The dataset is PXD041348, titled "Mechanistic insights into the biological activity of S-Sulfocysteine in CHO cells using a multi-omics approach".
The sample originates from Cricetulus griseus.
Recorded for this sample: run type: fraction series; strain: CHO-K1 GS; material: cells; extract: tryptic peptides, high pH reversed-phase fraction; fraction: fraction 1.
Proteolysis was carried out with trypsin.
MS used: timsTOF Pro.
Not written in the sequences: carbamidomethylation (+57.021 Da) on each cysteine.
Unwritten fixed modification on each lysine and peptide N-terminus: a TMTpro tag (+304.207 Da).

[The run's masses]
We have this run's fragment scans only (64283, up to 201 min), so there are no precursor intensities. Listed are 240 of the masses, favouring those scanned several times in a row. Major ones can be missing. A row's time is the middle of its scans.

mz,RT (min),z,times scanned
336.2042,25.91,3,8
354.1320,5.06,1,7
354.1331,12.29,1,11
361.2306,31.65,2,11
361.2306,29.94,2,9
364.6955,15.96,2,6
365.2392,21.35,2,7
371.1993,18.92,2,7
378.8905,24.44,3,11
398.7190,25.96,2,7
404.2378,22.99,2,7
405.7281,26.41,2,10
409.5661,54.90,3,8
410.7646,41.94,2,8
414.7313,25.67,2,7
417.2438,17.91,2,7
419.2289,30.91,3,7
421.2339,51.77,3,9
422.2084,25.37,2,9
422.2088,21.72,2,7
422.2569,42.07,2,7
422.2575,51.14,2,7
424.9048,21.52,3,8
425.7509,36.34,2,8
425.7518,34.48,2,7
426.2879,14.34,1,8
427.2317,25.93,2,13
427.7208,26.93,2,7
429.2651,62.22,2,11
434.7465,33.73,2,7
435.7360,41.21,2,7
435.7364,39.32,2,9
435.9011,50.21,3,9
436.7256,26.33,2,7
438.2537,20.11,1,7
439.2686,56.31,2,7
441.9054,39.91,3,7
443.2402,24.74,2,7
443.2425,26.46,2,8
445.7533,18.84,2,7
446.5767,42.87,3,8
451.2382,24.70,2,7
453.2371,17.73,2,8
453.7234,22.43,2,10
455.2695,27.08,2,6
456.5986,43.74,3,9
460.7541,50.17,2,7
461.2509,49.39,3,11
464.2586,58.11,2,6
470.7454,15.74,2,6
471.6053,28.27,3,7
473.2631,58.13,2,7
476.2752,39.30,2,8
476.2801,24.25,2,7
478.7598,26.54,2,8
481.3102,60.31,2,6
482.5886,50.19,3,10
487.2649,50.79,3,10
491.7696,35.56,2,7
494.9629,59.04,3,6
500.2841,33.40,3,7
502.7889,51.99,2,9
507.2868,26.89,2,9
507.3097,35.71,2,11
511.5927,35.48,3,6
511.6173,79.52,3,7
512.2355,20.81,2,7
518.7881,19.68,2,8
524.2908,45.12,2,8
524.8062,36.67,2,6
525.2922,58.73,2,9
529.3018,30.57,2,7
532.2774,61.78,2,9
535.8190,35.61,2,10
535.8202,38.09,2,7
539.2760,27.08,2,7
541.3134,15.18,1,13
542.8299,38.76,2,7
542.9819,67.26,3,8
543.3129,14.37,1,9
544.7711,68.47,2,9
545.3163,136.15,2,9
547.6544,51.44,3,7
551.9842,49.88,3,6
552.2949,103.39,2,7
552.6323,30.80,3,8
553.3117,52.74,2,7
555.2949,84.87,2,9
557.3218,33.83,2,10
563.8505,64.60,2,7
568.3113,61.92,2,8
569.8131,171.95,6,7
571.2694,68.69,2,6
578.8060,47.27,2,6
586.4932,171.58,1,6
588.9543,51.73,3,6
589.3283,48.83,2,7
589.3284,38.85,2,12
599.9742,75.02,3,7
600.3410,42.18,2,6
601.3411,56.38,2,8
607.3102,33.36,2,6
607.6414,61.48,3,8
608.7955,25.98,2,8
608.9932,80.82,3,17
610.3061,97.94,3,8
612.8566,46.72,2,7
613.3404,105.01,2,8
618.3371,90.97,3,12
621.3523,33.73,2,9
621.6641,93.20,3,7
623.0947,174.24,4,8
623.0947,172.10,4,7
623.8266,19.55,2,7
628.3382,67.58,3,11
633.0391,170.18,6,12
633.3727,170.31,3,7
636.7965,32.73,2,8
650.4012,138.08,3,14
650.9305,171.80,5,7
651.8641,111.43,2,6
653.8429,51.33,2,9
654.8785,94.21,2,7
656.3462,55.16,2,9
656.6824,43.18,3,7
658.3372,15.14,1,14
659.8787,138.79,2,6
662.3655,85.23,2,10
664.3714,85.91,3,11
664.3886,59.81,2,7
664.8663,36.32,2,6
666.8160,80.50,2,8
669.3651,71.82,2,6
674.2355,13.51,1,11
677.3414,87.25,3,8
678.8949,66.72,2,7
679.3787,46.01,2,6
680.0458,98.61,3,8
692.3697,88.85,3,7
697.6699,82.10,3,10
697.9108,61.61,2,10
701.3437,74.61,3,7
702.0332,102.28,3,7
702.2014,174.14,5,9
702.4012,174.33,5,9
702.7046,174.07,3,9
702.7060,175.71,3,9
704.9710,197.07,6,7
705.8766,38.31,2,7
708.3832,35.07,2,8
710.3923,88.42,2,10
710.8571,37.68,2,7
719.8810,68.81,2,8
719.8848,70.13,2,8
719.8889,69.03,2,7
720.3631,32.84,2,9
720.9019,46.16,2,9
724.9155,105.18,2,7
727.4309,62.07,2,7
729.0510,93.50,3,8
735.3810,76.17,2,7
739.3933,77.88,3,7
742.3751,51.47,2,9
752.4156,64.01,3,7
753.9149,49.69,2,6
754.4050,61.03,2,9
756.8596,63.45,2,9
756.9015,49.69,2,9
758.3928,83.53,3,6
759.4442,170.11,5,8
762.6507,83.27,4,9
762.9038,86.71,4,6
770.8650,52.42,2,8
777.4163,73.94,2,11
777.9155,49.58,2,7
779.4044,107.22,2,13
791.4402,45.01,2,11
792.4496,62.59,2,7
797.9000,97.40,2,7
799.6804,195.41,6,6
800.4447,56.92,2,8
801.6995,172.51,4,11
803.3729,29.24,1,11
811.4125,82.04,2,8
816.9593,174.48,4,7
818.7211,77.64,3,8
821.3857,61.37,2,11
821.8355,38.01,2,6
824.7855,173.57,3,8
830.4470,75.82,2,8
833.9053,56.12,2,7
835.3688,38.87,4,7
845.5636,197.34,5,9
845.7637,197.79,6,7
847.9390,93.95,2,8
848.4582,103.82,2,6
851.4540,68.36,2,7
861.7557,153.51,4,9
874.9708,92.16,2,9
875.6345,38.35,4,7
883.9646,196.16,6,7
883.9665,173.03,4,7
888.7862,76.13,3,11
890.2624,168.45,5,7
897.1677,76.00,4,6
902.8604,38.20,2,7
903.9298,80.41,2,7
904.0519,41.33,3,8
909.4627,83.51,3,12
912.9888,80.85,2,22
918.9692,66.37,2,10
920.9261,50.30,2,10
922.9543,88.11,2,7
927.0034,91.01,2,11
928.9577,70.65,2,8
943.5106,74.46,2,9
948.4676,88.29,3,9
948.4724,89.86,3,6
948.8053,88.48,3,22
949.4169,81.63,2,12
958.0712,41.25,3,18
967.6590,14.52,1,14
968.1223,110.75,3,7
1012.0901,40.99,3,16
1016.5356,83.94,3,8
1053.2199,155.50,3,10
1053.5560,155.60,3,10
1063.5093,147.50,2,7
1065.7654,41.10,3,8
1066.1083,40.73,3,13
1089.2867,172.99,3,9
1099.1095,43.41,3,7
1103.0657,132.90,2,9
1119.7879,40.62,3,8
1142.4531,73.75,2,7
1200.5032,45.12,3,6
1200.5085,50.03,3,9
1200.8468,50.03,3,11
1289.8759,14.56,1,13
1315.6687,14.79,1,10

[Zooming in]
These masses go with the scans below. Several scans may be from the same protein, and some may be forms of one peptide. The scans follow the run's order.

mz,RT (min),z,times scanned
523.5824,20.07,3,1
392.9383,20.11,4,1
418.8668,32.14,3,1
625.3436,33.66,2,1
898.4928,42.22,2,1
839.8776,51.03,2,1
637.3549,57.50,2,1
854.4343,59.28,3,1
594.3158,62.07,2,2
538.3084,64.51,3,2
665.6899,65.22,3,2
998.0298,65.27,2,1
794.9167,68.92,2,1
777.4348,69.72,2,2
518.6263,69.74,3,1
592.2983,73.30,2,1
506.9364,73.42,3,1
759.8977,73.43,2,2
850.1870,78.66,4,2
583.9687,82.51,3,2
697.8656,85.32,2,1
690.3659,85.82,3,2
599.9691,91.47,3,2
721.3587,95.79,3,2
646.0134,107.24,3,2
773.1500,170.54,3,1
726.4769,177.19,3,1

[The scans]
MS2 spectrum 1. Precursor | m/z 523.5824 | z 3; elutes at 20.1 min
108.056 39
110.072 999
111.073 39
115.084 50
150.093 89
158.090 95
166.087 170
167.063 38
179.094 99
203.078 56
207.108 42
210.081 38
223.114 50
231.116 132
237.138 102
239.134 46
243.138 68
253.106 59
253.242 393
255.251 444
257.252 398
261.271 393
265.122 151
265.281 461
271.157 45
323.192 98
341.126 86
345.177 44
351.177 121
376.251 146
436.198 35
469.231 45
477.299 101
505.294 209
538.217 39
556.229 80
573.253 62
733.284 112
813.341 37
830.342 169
Peptide candidates:
  AEPHPCHTCR [firm, 99%]
Peak identities: 110.072: Imm-H; 505.294: b2; 830.342: y6; 376.251: b1; 733.284: y5; 477.299: a2; 158.090: y1-NH3; 556.229: y4-NH3; 573.253: y4; 436.198: y3

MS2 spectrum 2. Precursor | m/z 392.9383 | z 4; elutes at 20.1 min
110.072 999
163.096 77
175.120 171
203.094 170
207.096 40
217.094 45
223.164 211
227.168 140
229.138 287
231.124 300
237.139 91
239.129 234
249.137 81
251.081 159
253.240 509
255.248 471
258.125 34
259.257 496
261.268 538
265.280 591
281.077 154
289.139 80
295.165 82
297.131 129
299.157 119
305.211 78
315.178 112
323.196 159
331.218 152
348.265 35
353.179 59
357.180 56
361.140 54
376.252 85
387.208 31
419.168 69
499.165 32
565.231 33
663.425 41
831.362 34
Peptide candidates:
  AEPHPCHTCR [tentative, 60%]
  anything else [tentative, 40%]
Peak identities: 110.072: Imm-H; 175.120: y1; 376.252: b1; 419.168: y3-NH3

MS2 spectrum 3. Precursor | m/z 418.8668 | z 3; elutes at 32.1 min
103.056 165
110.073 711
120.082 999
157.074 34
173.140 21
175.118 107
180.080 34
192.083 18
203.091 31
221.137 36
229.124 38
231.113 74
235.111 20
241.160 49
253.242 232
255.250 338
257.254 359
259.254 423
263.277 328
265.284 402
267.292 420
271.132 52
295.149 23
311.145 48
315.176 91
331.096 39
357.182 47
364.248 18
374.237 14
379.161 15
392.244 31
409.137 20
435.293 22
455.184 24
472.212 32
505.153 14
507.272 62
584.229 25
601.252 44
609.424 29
Peptide candidates:
  SDFECHR [firm, 99%]
Peak identities: 120.082: Imm-F; 110.073: Imm-H; 175.118: y1; 507.272: b2; 601.252: y4; 472.212: y3; 392.244: b1; 584.229: y4-NH3; 455.184: y3-NH3; 295.149: y2-NH3; 364.248: a1

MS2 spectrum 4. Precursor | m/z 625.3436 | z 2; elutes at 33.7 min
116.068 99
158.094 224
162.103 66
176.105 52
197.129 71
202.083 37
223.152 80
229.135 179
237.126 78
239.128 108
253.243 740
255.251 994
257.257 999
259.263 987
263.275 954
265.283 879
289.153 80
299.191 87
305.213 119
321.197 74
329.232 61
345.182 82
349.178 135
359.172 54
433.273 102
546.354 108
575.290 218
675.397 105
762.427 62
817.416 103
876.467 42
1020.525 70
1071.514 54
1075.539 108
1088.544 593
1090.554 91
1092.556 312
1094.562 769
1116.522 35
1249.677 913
Peptide candidates:
  QLESNQAR [good, 90%]
Peak identities: 1249.677: precursor; 158.094: y1-NH3; 575.290: y5; 305.213: intact tag; 546.354: b2; 675.397: b3; 817.416: y7; 433.273: b1; 762.427: b4; 876.467: b5

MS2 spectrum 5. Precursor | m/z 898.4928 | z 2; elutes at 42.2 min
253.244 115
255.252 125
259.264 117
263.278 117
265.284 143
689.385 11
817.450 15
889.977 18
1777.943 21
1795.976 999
Peptide candidates:
  QQQQAAEQEK [tentative, 60%]
  anything else [tentative, 40%]
Peak identities: 1795.976: precursor; 889.977: precursor-NH3++; 817.450: b4; 689.385: b3

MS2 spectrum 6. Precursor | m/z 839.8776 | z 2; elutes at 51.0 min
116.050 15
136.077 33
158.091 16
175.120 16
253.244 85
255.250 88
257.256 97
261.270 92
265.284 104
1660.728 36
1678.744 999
Peptide candidates:
  CVNTEGSYECR [tentative, 60%]
  anything else [tentative, 40%]
Peak identities: 1678.744: precursor; 136.077: Imm-Y; 158.091: y1-NH3; 175.120: y1

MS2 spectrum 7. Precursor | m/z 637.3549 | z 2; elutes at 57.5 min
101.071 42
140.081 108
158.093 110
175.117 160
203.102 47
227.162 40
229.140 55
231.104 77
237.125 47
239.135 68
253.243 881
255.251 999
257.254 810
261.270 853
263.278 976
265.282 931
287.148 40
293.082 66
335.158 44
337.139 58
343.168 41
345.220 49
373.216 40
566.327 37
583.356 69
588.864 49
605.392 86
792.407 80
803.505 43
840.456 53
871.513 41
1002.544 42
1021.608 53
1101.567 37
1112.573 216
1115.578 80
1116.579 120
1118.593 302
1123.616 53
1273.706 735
Peptide candidates:
  EQETPLPR [good, 85%]
  anything else [speculative, 15%]
Peak identities: 1273.706: precursor; 175.117: y1; 158.093: y1-NH3; 792.407: b4; 583.356: y5; 840.456: y7; 1002.544: b6; 101.071: Imm-Q; 566.327: y5-NH3

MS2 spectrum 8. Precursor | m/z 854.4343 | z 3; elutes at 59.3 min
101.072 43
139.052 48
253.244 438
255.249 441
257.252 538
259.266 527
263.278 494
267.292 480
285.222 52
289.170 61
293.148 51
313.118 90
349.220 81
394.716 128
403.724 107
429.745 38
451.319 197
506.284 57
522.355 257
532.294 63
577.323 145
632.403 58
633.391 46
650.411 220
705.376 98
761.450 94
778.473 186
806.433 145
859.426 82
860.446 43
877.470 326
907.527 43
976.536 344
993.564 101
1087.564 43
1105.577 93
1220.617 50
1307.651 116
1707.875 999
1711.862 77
Peptide candidates:
  NSAQTAVEDSSSSSQQQAK [firm, 99%]
Peak identities: 976.536: b7; 877.470: b6; 522.355: y2; 650.411: y3; 451.319: y1; 778.473: y4; 806.433: b5; 577.323: b3; 1307.651: b10; 993.564: y6; 705.376: b4; 761.450: y4-NH3; 1105.577: b8; 532.294: y7-NH3++; 632.403: y3-H2O; 506.284: b2; 1220.617: b9; 633.391: y3-NH3; 1087.564: b8-H2O; 860.446: b6-NH3; 101.072: Imm-Q

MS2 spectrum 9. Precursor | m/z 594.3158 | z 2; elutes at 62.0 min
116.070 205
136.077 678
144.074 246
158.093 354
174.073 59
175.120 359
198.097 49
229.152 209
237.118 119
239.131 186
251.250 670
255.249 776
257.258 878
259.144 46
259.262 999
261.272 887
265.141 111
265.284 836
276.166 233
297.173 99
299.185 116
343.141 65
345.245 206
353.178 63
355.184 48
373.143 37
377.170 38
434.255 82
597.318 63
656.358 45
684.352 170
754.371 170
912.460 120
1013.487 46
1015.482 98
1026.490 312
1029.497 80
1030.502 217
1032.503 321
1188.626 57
Peptide candidates:
  EYSLDTR [firm, 99%]
Peak identities: 136.077: Imm-Y; 175.120: y1; 158.093: y1-NH3; 276.166: y2; 754.371: y6; 684.352: b3; 912.460: b5; 434.255: b1; 597.318: b2; 656.358: a3

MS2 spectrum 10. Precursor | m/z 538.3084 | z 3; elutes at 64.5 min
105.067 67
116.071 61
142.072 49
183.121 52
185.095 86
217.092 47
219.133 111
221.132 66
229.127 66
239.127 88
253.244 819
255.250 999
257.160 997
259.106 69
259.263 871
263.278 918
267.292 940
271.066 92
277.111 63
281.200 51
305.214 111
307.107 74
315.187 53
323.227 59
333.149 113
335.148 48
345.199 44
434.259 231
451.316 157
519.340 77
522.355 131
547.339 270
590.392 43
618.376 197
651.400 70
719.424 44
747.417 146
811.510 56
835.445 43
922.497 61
Peptide candidates:
  EIAESQEAK [firm, 99%]
Peak identities: 547.339: b2; 434.259: b1; 618.376: b3; 451.316: y1; 747.417: b4; 522.355: y2; 305.214: intact tag; 519.340: a2; 651.400: y3; 719.424: a4

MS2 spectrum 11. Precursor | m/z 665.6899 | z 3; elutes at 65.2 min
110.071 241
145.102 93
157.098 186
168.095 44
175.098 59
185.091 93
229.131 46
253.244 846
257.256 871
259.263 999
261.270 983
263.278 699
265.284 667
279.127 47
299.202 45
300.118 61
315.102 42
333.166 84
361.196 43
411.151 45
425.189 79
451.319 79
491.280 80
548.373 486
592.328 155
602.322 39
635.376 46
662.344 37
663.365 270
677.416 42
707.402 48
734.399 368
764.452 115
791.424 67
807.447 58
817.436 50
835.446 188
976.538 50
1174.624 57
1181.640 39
Peptide candidates:
  GETAATPSPDSEPK [firm, 99%]
Peak identities: 548.373: y2; 734.399: b5; 663.365: b4; 835.446: b6; 592.328: b3; 764.452: y4; 491.280: b2; 451.319: y1; 300.118: internal SPD; 976.538: y6; 817.436: b6-H2O; 677.416: y3

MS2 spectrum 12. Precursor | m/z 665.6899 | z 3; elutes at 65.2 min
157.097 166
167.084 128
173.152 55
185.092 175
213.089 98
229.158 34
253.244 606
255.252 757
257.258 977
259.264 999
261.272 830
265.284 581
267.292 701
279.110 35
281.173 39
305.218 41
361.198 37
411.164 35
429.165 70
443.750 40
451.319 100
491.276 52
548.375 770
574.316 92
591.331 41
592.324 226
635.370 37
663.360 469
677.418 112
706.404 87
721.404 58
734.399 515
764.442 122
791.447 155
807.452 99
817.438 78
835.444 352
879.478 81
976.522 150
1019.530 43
Same precursor as scan 11 and at about the same time. The peaks in common include scan 11's b4, b5, b6, y1, y2, y3, y4 and y6.
Peptide candidates:
  GETAATPSPDSEPK [firm, 99%]
Peak identities: 548.375: y2; 734.399: b5; 663.360: b4; 835.444: b6; 592.324: b3; 976.522: y6; 764.442: y4; 677.418: y3; 451.319: y1; 807.452: a6; 574.316: b3-H2O; 706.404: a5; 879.478: y5; 817.438: b6-H2O; 491.276: b2; 1019.530: b8; 635.370: a4

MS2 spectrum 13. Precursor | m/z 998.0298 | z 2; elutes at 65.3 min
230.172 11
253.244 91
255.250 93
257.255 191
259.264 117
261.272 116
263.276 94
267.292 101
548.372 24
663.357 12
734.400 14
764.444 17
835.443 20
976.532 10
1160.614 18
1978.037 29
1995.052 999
The same neutral mass as scan 11, at another charge and at about the same time. The peaks in common include scan 11's b4, b5, b6, y2, y4 and y6.
Peptide candidates:
  GETAATPSPDSEPK [good, 90%]
Peak identities: 1995.052: precursor; 548.372: y2; 835.443: b6; 1160.614: y8; 764.444: y4; 734.400: b5; 663.357: b4; 976.532: y6

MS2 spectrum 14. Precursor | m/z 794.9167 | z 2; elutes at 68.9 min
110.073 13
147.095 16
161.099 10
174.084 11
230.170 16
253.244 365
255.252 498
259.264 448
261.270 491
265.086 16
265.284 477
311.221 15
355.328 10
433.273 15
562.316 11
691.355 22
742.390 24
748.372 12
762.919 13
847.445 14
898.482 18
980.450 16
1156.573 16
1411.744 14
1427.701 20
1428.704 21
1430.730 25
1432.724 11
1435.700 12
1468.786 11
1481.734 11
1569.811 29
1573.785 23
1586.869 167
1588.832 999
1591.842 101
Peptide candidates:
  QEEGVCMK [good, 90%]
Peak identities: 1588.832: precursor; 742.390: y3; 691.355: b3; 898.482: y5; 1156.573: y7; 433.273: b1; 847.445: b5; 748.372: b4; 562.316: b2

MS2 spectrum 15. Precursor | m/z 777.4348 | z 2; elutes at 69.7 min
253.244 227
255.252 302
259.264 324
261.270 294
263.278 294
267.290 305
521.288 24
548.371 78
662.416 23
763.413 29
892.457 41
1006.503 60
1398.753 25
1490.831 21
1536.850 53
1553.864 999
Peptide candidates:
  TDLEENPK [good, 90%]
Peak identities: 1553.864: precursor; 548.371: y2; 1006.503: b6; 892.457: b5; 763.413: b4; 521.288: b2; 662.416: y3

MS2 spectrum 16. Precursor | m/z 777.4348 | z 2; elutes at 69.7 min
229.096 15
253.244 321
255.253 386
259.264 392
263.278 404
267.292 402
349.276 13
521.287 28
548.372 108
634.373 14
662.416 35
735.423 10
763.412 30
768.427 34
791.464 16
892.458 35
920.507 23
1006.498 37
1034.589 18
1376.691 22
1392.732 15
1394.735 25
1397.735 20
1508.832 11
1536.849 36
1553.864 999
The same precursor as scan 15 and at about the same time. Recurring here: scan 15's b2, b4, b5, b6, y2 and y3.
Peptide candidates:
  TDLEENPK [good, 90%]
Peak identities: 1553.864: precursor; 548.372: y2; 1006.498: b6; 892.458: b5; 662.416: y3; 768.427: precursor-H2O++; 763.412: b4; 521.287: b2; 920.507: y5; 791.464: y4; 634.373: b3; 735.423: a4

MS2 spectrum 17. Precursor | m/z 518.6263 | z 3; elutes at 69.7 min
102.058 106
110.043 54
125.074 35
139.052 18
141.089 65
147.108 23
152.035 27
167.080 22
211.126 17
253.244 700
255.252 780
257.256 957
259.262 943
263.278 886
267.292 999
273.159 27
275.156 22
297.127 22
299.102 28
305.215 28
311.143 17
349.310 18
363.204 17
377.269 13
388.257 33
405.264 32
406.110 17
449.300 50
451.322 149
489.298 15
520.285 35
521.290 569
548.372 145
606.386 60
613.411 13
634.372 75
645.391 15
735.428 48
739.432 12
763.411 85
The same neutral mass as scan 15, at another charge and at about the same time. Shared peaks include that scan's b2, b4 and y2.
Peptide candidates:
  TDLEENPK [firm, 98%]
Peak identities: 521.290: b2; 451.322: y1; 548.372: y2; 763.411: b4; 634.372: b3; 606.386: a3; 305.215: intact tag; 645.391: y3-NH3

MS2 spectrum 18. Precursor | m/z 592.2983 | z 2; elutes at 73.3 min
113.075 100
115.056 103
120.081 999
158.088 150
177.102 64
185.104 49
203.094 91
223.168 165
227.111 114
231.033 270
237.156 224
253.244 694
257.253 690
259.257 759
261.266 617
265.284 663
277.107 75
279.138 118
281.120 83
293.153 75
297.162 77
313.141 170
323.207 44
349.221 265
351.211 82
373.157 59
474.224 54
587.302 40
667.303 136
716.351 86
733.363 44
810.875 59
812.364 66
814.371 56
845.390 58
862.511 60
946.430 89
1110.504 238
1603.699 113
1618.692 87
Peptide candidates: no confident match

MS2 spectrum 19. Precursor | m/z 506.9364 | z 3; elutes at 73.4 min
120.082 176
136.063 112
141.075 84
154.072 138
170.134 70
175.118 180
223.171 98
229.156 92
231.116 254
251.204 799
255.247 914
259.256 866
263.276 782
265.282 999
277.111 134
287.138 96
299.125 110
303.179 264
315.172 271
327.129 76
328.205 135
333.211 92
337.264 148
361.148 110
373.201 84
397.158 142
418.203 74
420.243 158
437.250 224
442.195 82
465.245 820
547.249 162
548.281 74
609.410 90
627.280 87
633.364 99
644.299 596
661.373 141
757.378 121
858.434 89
Peptide candidates:
  CPVTIPEDQR [firm, 99%]
Peak identities: 465.245: b1; 644.299: y5; 303.179: y2; 437.250: a1; 175.118: y1; 547.249: y4; 661.373: b3; 757.378: y6; 633.364: a3; 858.434: y7; 627.280: y5-NH3; 418.203: y3

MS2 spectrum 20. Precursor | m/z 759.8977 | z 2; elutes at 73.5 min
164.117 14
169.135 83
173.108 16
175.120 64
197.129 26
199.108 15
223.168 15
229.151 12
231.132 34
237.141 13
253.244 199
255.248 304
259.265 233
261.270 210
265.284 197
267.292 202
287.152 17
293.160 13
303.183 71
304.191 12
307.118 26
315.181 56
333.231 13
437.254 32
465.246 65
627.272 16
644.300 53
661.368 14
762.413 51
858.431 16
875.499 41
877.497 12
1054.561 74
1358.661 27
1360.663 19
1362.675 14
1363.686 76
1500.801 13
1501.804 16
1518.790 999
The same neutral mass as scan 19, in a different charge state and at about the same time. Shared peaks include scan 19's b1, b3, y1, y2, y5 and y7.
Peptide candidates:
  CPVTIPEDQR [good, 90%]
Peak identities: 1518.790: precursor; 1054.561: y9; 303.183: y2; 465.246: b1; 175.120: y1; 644.300: y5; 762.413: b4; 875.499: b5; 437.254: a1; 627.272: y5-NH3; 858.431: y7; 661.368: b3

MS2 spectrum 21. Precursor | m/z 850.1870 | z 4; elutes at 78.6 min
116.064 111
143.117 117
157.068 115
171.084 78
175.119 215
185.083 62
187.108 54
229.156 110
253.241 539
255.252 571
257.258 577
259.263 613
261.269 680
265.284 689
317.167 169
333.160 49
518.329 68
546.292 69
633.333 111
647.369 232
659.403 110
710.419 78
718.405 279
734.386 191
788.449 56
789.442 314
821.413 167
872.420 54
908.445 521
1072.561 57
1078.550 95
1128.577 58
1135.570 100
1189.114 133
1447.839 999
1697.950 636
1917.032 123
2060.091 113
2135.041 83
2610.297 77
Peptide candidates:
  VNEAAPEKPQEDSGTTGGISSTSASVNR [firm, 99%]
Peak identities: 1447.839: b8; 908.445: y9; 789.442: b5; 718.405: b4; 647.369: b3; 175.119: y1; 734.386: y7; 317.167: y6++; 821.413: y8; 1189.114: b18++; 1917.032: b12; 633.333: y6; 659.403: internal PEK; 1135.570: y12; 1078.550: y11; 518.329: b2; 1072.561: b15-H2O++; 187.108: internal SV

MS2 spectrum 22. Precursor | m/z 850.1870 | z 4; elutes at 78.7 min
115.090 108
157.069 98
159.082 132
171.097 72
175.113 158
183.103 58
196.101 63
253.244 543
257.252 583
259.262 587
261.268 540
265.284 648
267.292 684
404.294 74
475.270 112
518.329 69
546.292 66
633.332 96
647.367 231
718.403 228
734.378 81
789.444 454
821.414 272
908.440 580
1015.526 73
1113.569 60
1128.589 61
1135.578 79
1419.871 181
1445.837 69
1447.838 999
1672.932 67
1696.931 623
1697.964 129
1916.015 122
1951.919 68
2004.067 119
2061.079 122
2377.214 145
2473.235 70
Same precursor as scan 21 and at about the same time. Shared peaks include that scan's b4, b5, b8, y6, y7, y8, y9 and y12.
Peptide candidates:
  VNEAAPEKPQEDSGTTGGISSTSASVNR [firm, 99%]
Peak identities: 1447.838: b8; 908.440: y9; 789.444: b5; 821.414: y8; 647.367: b3; 718.403: b4; 2377.214: b18; 2061.079: b14; 2004.067: b13; 475.270: y4; 633.332: y6; 734.378: y7; 1135.578: y12; 1015.526: b7; 2473.235: b19-NH3; 518.329: b2; 1672.932: b10; 546.292: y5

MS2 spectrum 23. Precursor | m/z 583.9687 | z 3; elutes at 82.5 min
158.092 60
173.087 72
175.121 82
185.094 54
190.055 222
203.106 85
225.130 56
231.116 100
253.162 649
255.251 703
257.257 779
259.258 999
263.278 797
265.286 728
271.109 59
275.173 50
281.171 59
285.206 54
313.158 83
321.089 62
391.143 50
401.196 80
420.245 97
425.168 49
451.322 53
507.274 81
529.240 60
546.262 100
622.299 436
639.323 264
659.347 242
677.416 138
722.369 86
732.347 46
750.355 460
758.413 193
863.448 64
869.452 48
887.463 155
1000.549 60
Peptide candidates:
  DSDQLEVIQENR [firm, 99%]
Peak identities: 750.355: b4; 622.299: b3; 659.347: y5; 758.413: y6; 887.463: y7; 546.262: y4; 420.245: b1; 722.369: a4; 175.121: y1; 507.274: b2; 863.448: b5; 1000.549: y8; 529.240: y4-NH3; 158.092: y1-NH3; 869.452: y7-H2O; 732.347: b4-H2O

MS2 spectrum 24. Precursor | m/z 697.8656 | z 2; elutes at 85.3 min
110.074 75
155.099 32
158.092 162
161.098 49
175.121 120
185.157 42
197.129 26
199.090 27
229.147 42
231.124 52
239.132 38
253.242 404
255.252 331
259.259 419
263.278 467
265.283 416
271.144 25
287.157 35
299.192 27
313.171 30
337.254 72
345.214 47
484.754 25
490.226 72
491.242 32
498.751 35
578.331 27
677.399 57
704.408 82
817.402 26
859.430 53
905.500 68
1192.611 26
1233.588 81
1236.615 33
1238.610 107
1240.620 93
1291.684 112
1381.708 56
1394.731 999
Peptide candidates:
  CLVIDEADR [good, 90%]
Peak identities: 1394.731: precursor; 158.092: y1-NH3; 175.121: y1; 490.226: y4; 905.500: b5; 677.399: b3; 578.331: b2; 817.402: y7

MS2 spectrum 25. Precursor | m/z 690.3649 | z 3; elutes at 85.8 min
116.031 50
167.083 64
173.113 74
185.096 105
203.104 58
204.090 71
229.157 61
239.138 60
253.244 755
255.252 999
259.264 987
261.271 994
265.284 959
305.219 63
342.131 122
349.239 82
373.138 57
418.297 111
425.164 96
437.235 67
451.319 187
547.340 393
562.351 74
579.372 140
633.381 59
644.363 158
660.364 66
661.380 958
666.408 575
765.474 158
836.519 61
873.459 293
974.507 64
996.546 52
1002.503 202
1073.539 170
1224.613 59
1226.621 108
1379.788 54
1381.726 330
Peptide candidates:
  LENPDEACAVSQK [firm, 99%]
Peak identities: 661.380: b3; 666.408: y3; 547.340: b2; 873.459: b5; 1002.503: b6; 451.319: y1; 1073.539: b7; 644.363: b3-NH3; 765.474: y4; 579.372: y2; 342.131: internal PDE; 418.297: b1; 562.351: y2-NH3; 974.507: a6; 836.519: y5; 633.381: a3; 996.546: y6

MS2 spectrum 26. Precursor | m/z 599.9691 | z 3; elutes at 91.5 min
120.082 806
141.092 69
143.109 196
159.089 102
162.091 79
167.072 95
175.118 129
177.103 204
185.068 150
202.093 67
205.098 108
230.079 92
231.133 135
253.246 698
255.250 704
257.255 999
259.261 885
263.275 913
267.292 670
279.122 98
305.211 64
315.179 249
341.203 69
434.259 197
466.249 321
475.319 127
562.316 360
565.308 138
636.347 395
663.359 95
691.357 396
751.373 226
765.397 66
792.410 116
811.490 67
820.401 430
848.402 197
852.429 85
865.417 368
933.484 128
Peptide candidates:
  EQEELNDAVGFSR [firm, 99%]
Peak identities: 120.082: Imm-F; 820.401: b4; 691.357: b3; 636.347: y6; 865.417: y8; 562.316: b2; 751.373: y7; 434.259: b1; 565.308: y5; 175.118: y1; 933.484: b5; 792.410: a4; 663.359: a3

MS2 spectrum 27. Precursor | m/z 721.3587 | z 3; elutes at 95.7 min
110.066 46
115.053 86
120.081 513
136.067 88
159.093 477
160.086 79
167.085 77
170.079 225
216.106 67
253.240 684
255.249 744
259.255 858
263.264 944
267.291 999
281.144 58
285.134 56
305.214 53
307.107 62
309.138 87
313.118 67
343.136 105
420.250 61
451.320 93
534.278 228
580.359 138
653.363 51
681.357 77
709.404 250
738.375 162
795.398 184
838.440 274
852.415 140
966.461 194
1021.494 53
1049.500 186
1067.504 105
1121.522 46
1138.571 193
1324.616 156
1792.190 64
Peptide candidates:
  DNFGGGNTAWEEEK [firm, 99%]
Peak identities: 120.081: Imm-F; 159.093: Imm-W; 838.440: y4; 709.404: y3; 534.278: b2; 966.461: b7; 1049.500: b8-H2O; 795.398: b5; 738.375: b4; 1324.616: b10; 852.415: b6; 580.359: y2; 1067.504: b8; 451.320: y1; 681.357: b3; 305.214: intact tag; 653.363: a3; 1121.522: b9-NH3

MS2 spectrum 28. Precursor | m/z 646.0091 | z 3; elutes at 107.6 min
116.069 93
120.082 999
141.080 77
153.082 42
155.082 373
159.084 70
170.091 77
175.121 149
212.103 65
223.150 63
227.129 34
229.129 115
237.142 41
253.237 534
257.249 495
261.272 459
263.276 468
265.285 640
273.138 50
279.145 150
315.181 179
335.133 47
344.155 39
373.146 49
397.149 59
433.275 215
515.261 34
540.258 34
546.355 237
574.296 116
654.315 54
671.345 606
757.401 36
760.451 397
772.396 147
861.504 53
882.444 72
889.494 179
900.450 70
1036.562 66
Peptide candidates:
  QLVDEFQTPGGVGER [firm, 99%]
Peak identities: 120.082: Imm-F; 671.345: y7; 760.451: b4; 155.082: internal PG; 546.355: b2; 433.275: b1; 889.494: b5; 175.121: y1; 772.396: y8; 574.296: y6; 882.444: y9-H2O; 900.450: y9; 1036.562: b6; 212.103: internal PGG; 654.315: y7-NH3; 861.504: a5; 344.155: y3-NH3; 515.261: y10-H2O++

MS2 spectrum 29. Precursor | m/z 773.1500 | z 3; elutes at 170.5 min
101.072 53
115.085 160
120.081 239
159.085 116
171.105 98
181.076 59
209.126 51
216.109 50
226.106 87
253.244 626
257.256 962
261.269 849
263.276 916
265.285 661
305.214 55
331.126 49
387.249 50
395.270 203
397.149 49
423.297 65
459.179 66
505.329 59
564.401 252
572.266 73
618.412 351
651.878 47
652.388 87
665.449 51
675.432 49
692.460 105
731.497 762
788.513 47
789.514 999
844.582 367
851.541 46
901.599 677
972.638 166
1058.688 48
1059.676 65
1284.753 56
Peptide candidates:
  VTILLGASQDLIPQLK [firm, 99%]
Peak identities: 789.514: y4; 731.497: b4; 901.599: b6; 844.582: b5; 618.412: b3; 564.401: y2; 972.638: b7; 692.460: y3; 1059.676: b8; 505.329: b2; 1284.753: b10-H2O; 305.214: intact tag; 101.072: Imm-Q; 675.432: y3-NH3; 331.126: internal SQD

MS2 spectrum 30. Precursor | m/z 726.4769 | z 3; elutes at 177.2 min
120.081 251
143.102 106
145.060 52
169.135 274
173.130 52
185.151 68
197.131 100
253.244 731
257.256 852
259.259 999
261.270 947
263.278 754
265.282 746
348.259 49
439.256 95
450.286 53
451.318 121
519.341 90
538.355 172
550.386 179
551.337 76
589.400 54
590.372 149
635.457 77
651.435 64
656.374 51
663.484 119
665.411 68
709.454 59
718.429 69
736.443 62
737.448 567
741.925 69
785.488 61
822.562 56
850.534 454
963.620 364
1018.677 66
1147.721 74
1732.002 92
Peptide candidates:
  TLAFLIPVIELIVK [firm, 99%]
Peak identities: 737.448: b4; 850.534: b5; 963.620: b6; 120.081: Imm-F; 550.386: y2; 590.372: b3; 451.318: y1; 439.256: internal PVIE; 519.341: b2; 1018.677: y6; 709.454: a4

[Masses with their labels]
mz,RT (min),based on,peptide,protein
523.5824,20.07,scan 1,AEPHPCHTCR,Creld1
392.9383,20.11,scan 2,AEPHPCHTCR (uncertain),"Creld1, if the peptide is right"
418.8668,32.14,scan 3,SDFECHR,Creld1
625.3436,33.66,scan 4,QLESNQAR,Ubr4
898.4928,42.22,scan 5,QQQQAAEQEK (uncertain),"Tp53bp2, if the peptide is right"
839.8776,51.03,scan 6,CVNTEGSYECR (uncertain),"Creld1, if the peptide is right"
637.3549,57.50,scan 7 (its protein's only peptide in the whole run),EQETPLPR,RAN binding protein 9 (A0A8C2M4L4) (rests on one peptide)
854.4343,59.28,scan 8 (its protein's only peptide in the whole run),NSAQTAVEDSSSSSQQQAK,Ddx20 (rests on one peptide)
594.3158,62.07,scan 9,EYSLDTR,Superkiller complex protein 8 (A0A061I8X0)
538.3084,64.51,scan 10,EIAESQEAK,Tp53bp2
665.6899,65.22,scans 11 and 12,GETAATPSPDSEPK,Ddx18
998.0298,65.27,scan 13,GETAATPSPDSEPK,Ddx18
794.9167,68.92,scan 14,QEEGVCMK,Creld1
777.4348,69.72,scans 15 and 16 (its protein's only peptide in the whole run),TDLEENPK,Pdcl3 (rests on one peptide)
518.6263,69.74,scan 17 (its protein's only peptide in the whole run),TDLEENPK,Pdcl3 (rests on one peptide)
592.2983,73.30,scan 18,not assigned,-
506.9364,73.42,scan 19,CPVTIPEDQR,Parn
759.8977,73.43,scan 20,CPVTIPEDQR,Parn
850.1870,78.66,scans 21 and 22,VNEAAPEKPQEDSGTTGGISSTSASVNR,Ubr4
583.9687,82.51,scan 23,DSDQLEVIQENR,Ubr4
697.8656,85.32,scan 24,CLVIDEADR,Ddx18
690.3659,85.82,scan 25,LENPDEACAVSQK,Ubr4
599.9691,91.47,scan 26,EQEELNDAVGFSR,Parn
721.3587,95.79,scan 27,DNFGGGNTAWEEEK,Creld1
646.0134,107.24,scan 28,QLVDEFQTPGGVGER,Crat
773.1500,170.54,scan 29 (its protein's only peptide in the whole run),VTILLGASQDLIPQLK,Comt (rests on one peptide)
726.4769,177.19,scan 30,TLAFLIPVIELIVK,Ddx18

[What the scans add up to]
- Scans 1, 3, 14 and 27: 4 peptides of protein disulfide-isomerase (Creld1, G3GX32). These scans cover residues 41-50, 66-79, 101-107 and 338-345 of its 420 residues. Scans 2 and 6 may belong here too.
- Scans 4, 21, 22, 23 and 25: 4 peptides of E3 ubiquitin-protein ligase UBR4 isoform X2 (Ubr4, A0A9J7FF48). These scans cover residues 115-127, 1387-1394, 1478-1489 and 3805-3832 of its 5233 residues.
- Scans 11, 12, 13, 24 and 30: 3 peptides of ATP-dependent RNA helicase (Ddx18, A0A9J7JSD0). These scans cover residues 93-106, 217-230 and 316-324 of its 657 residues.
- Scans 19, 20 and 26: 2 peptides of Poly(A)-specific ribonuclease PARN (Parn, A0A9J7GF52). These scans cover residues 162-171 and 253-265 of its 656 residues.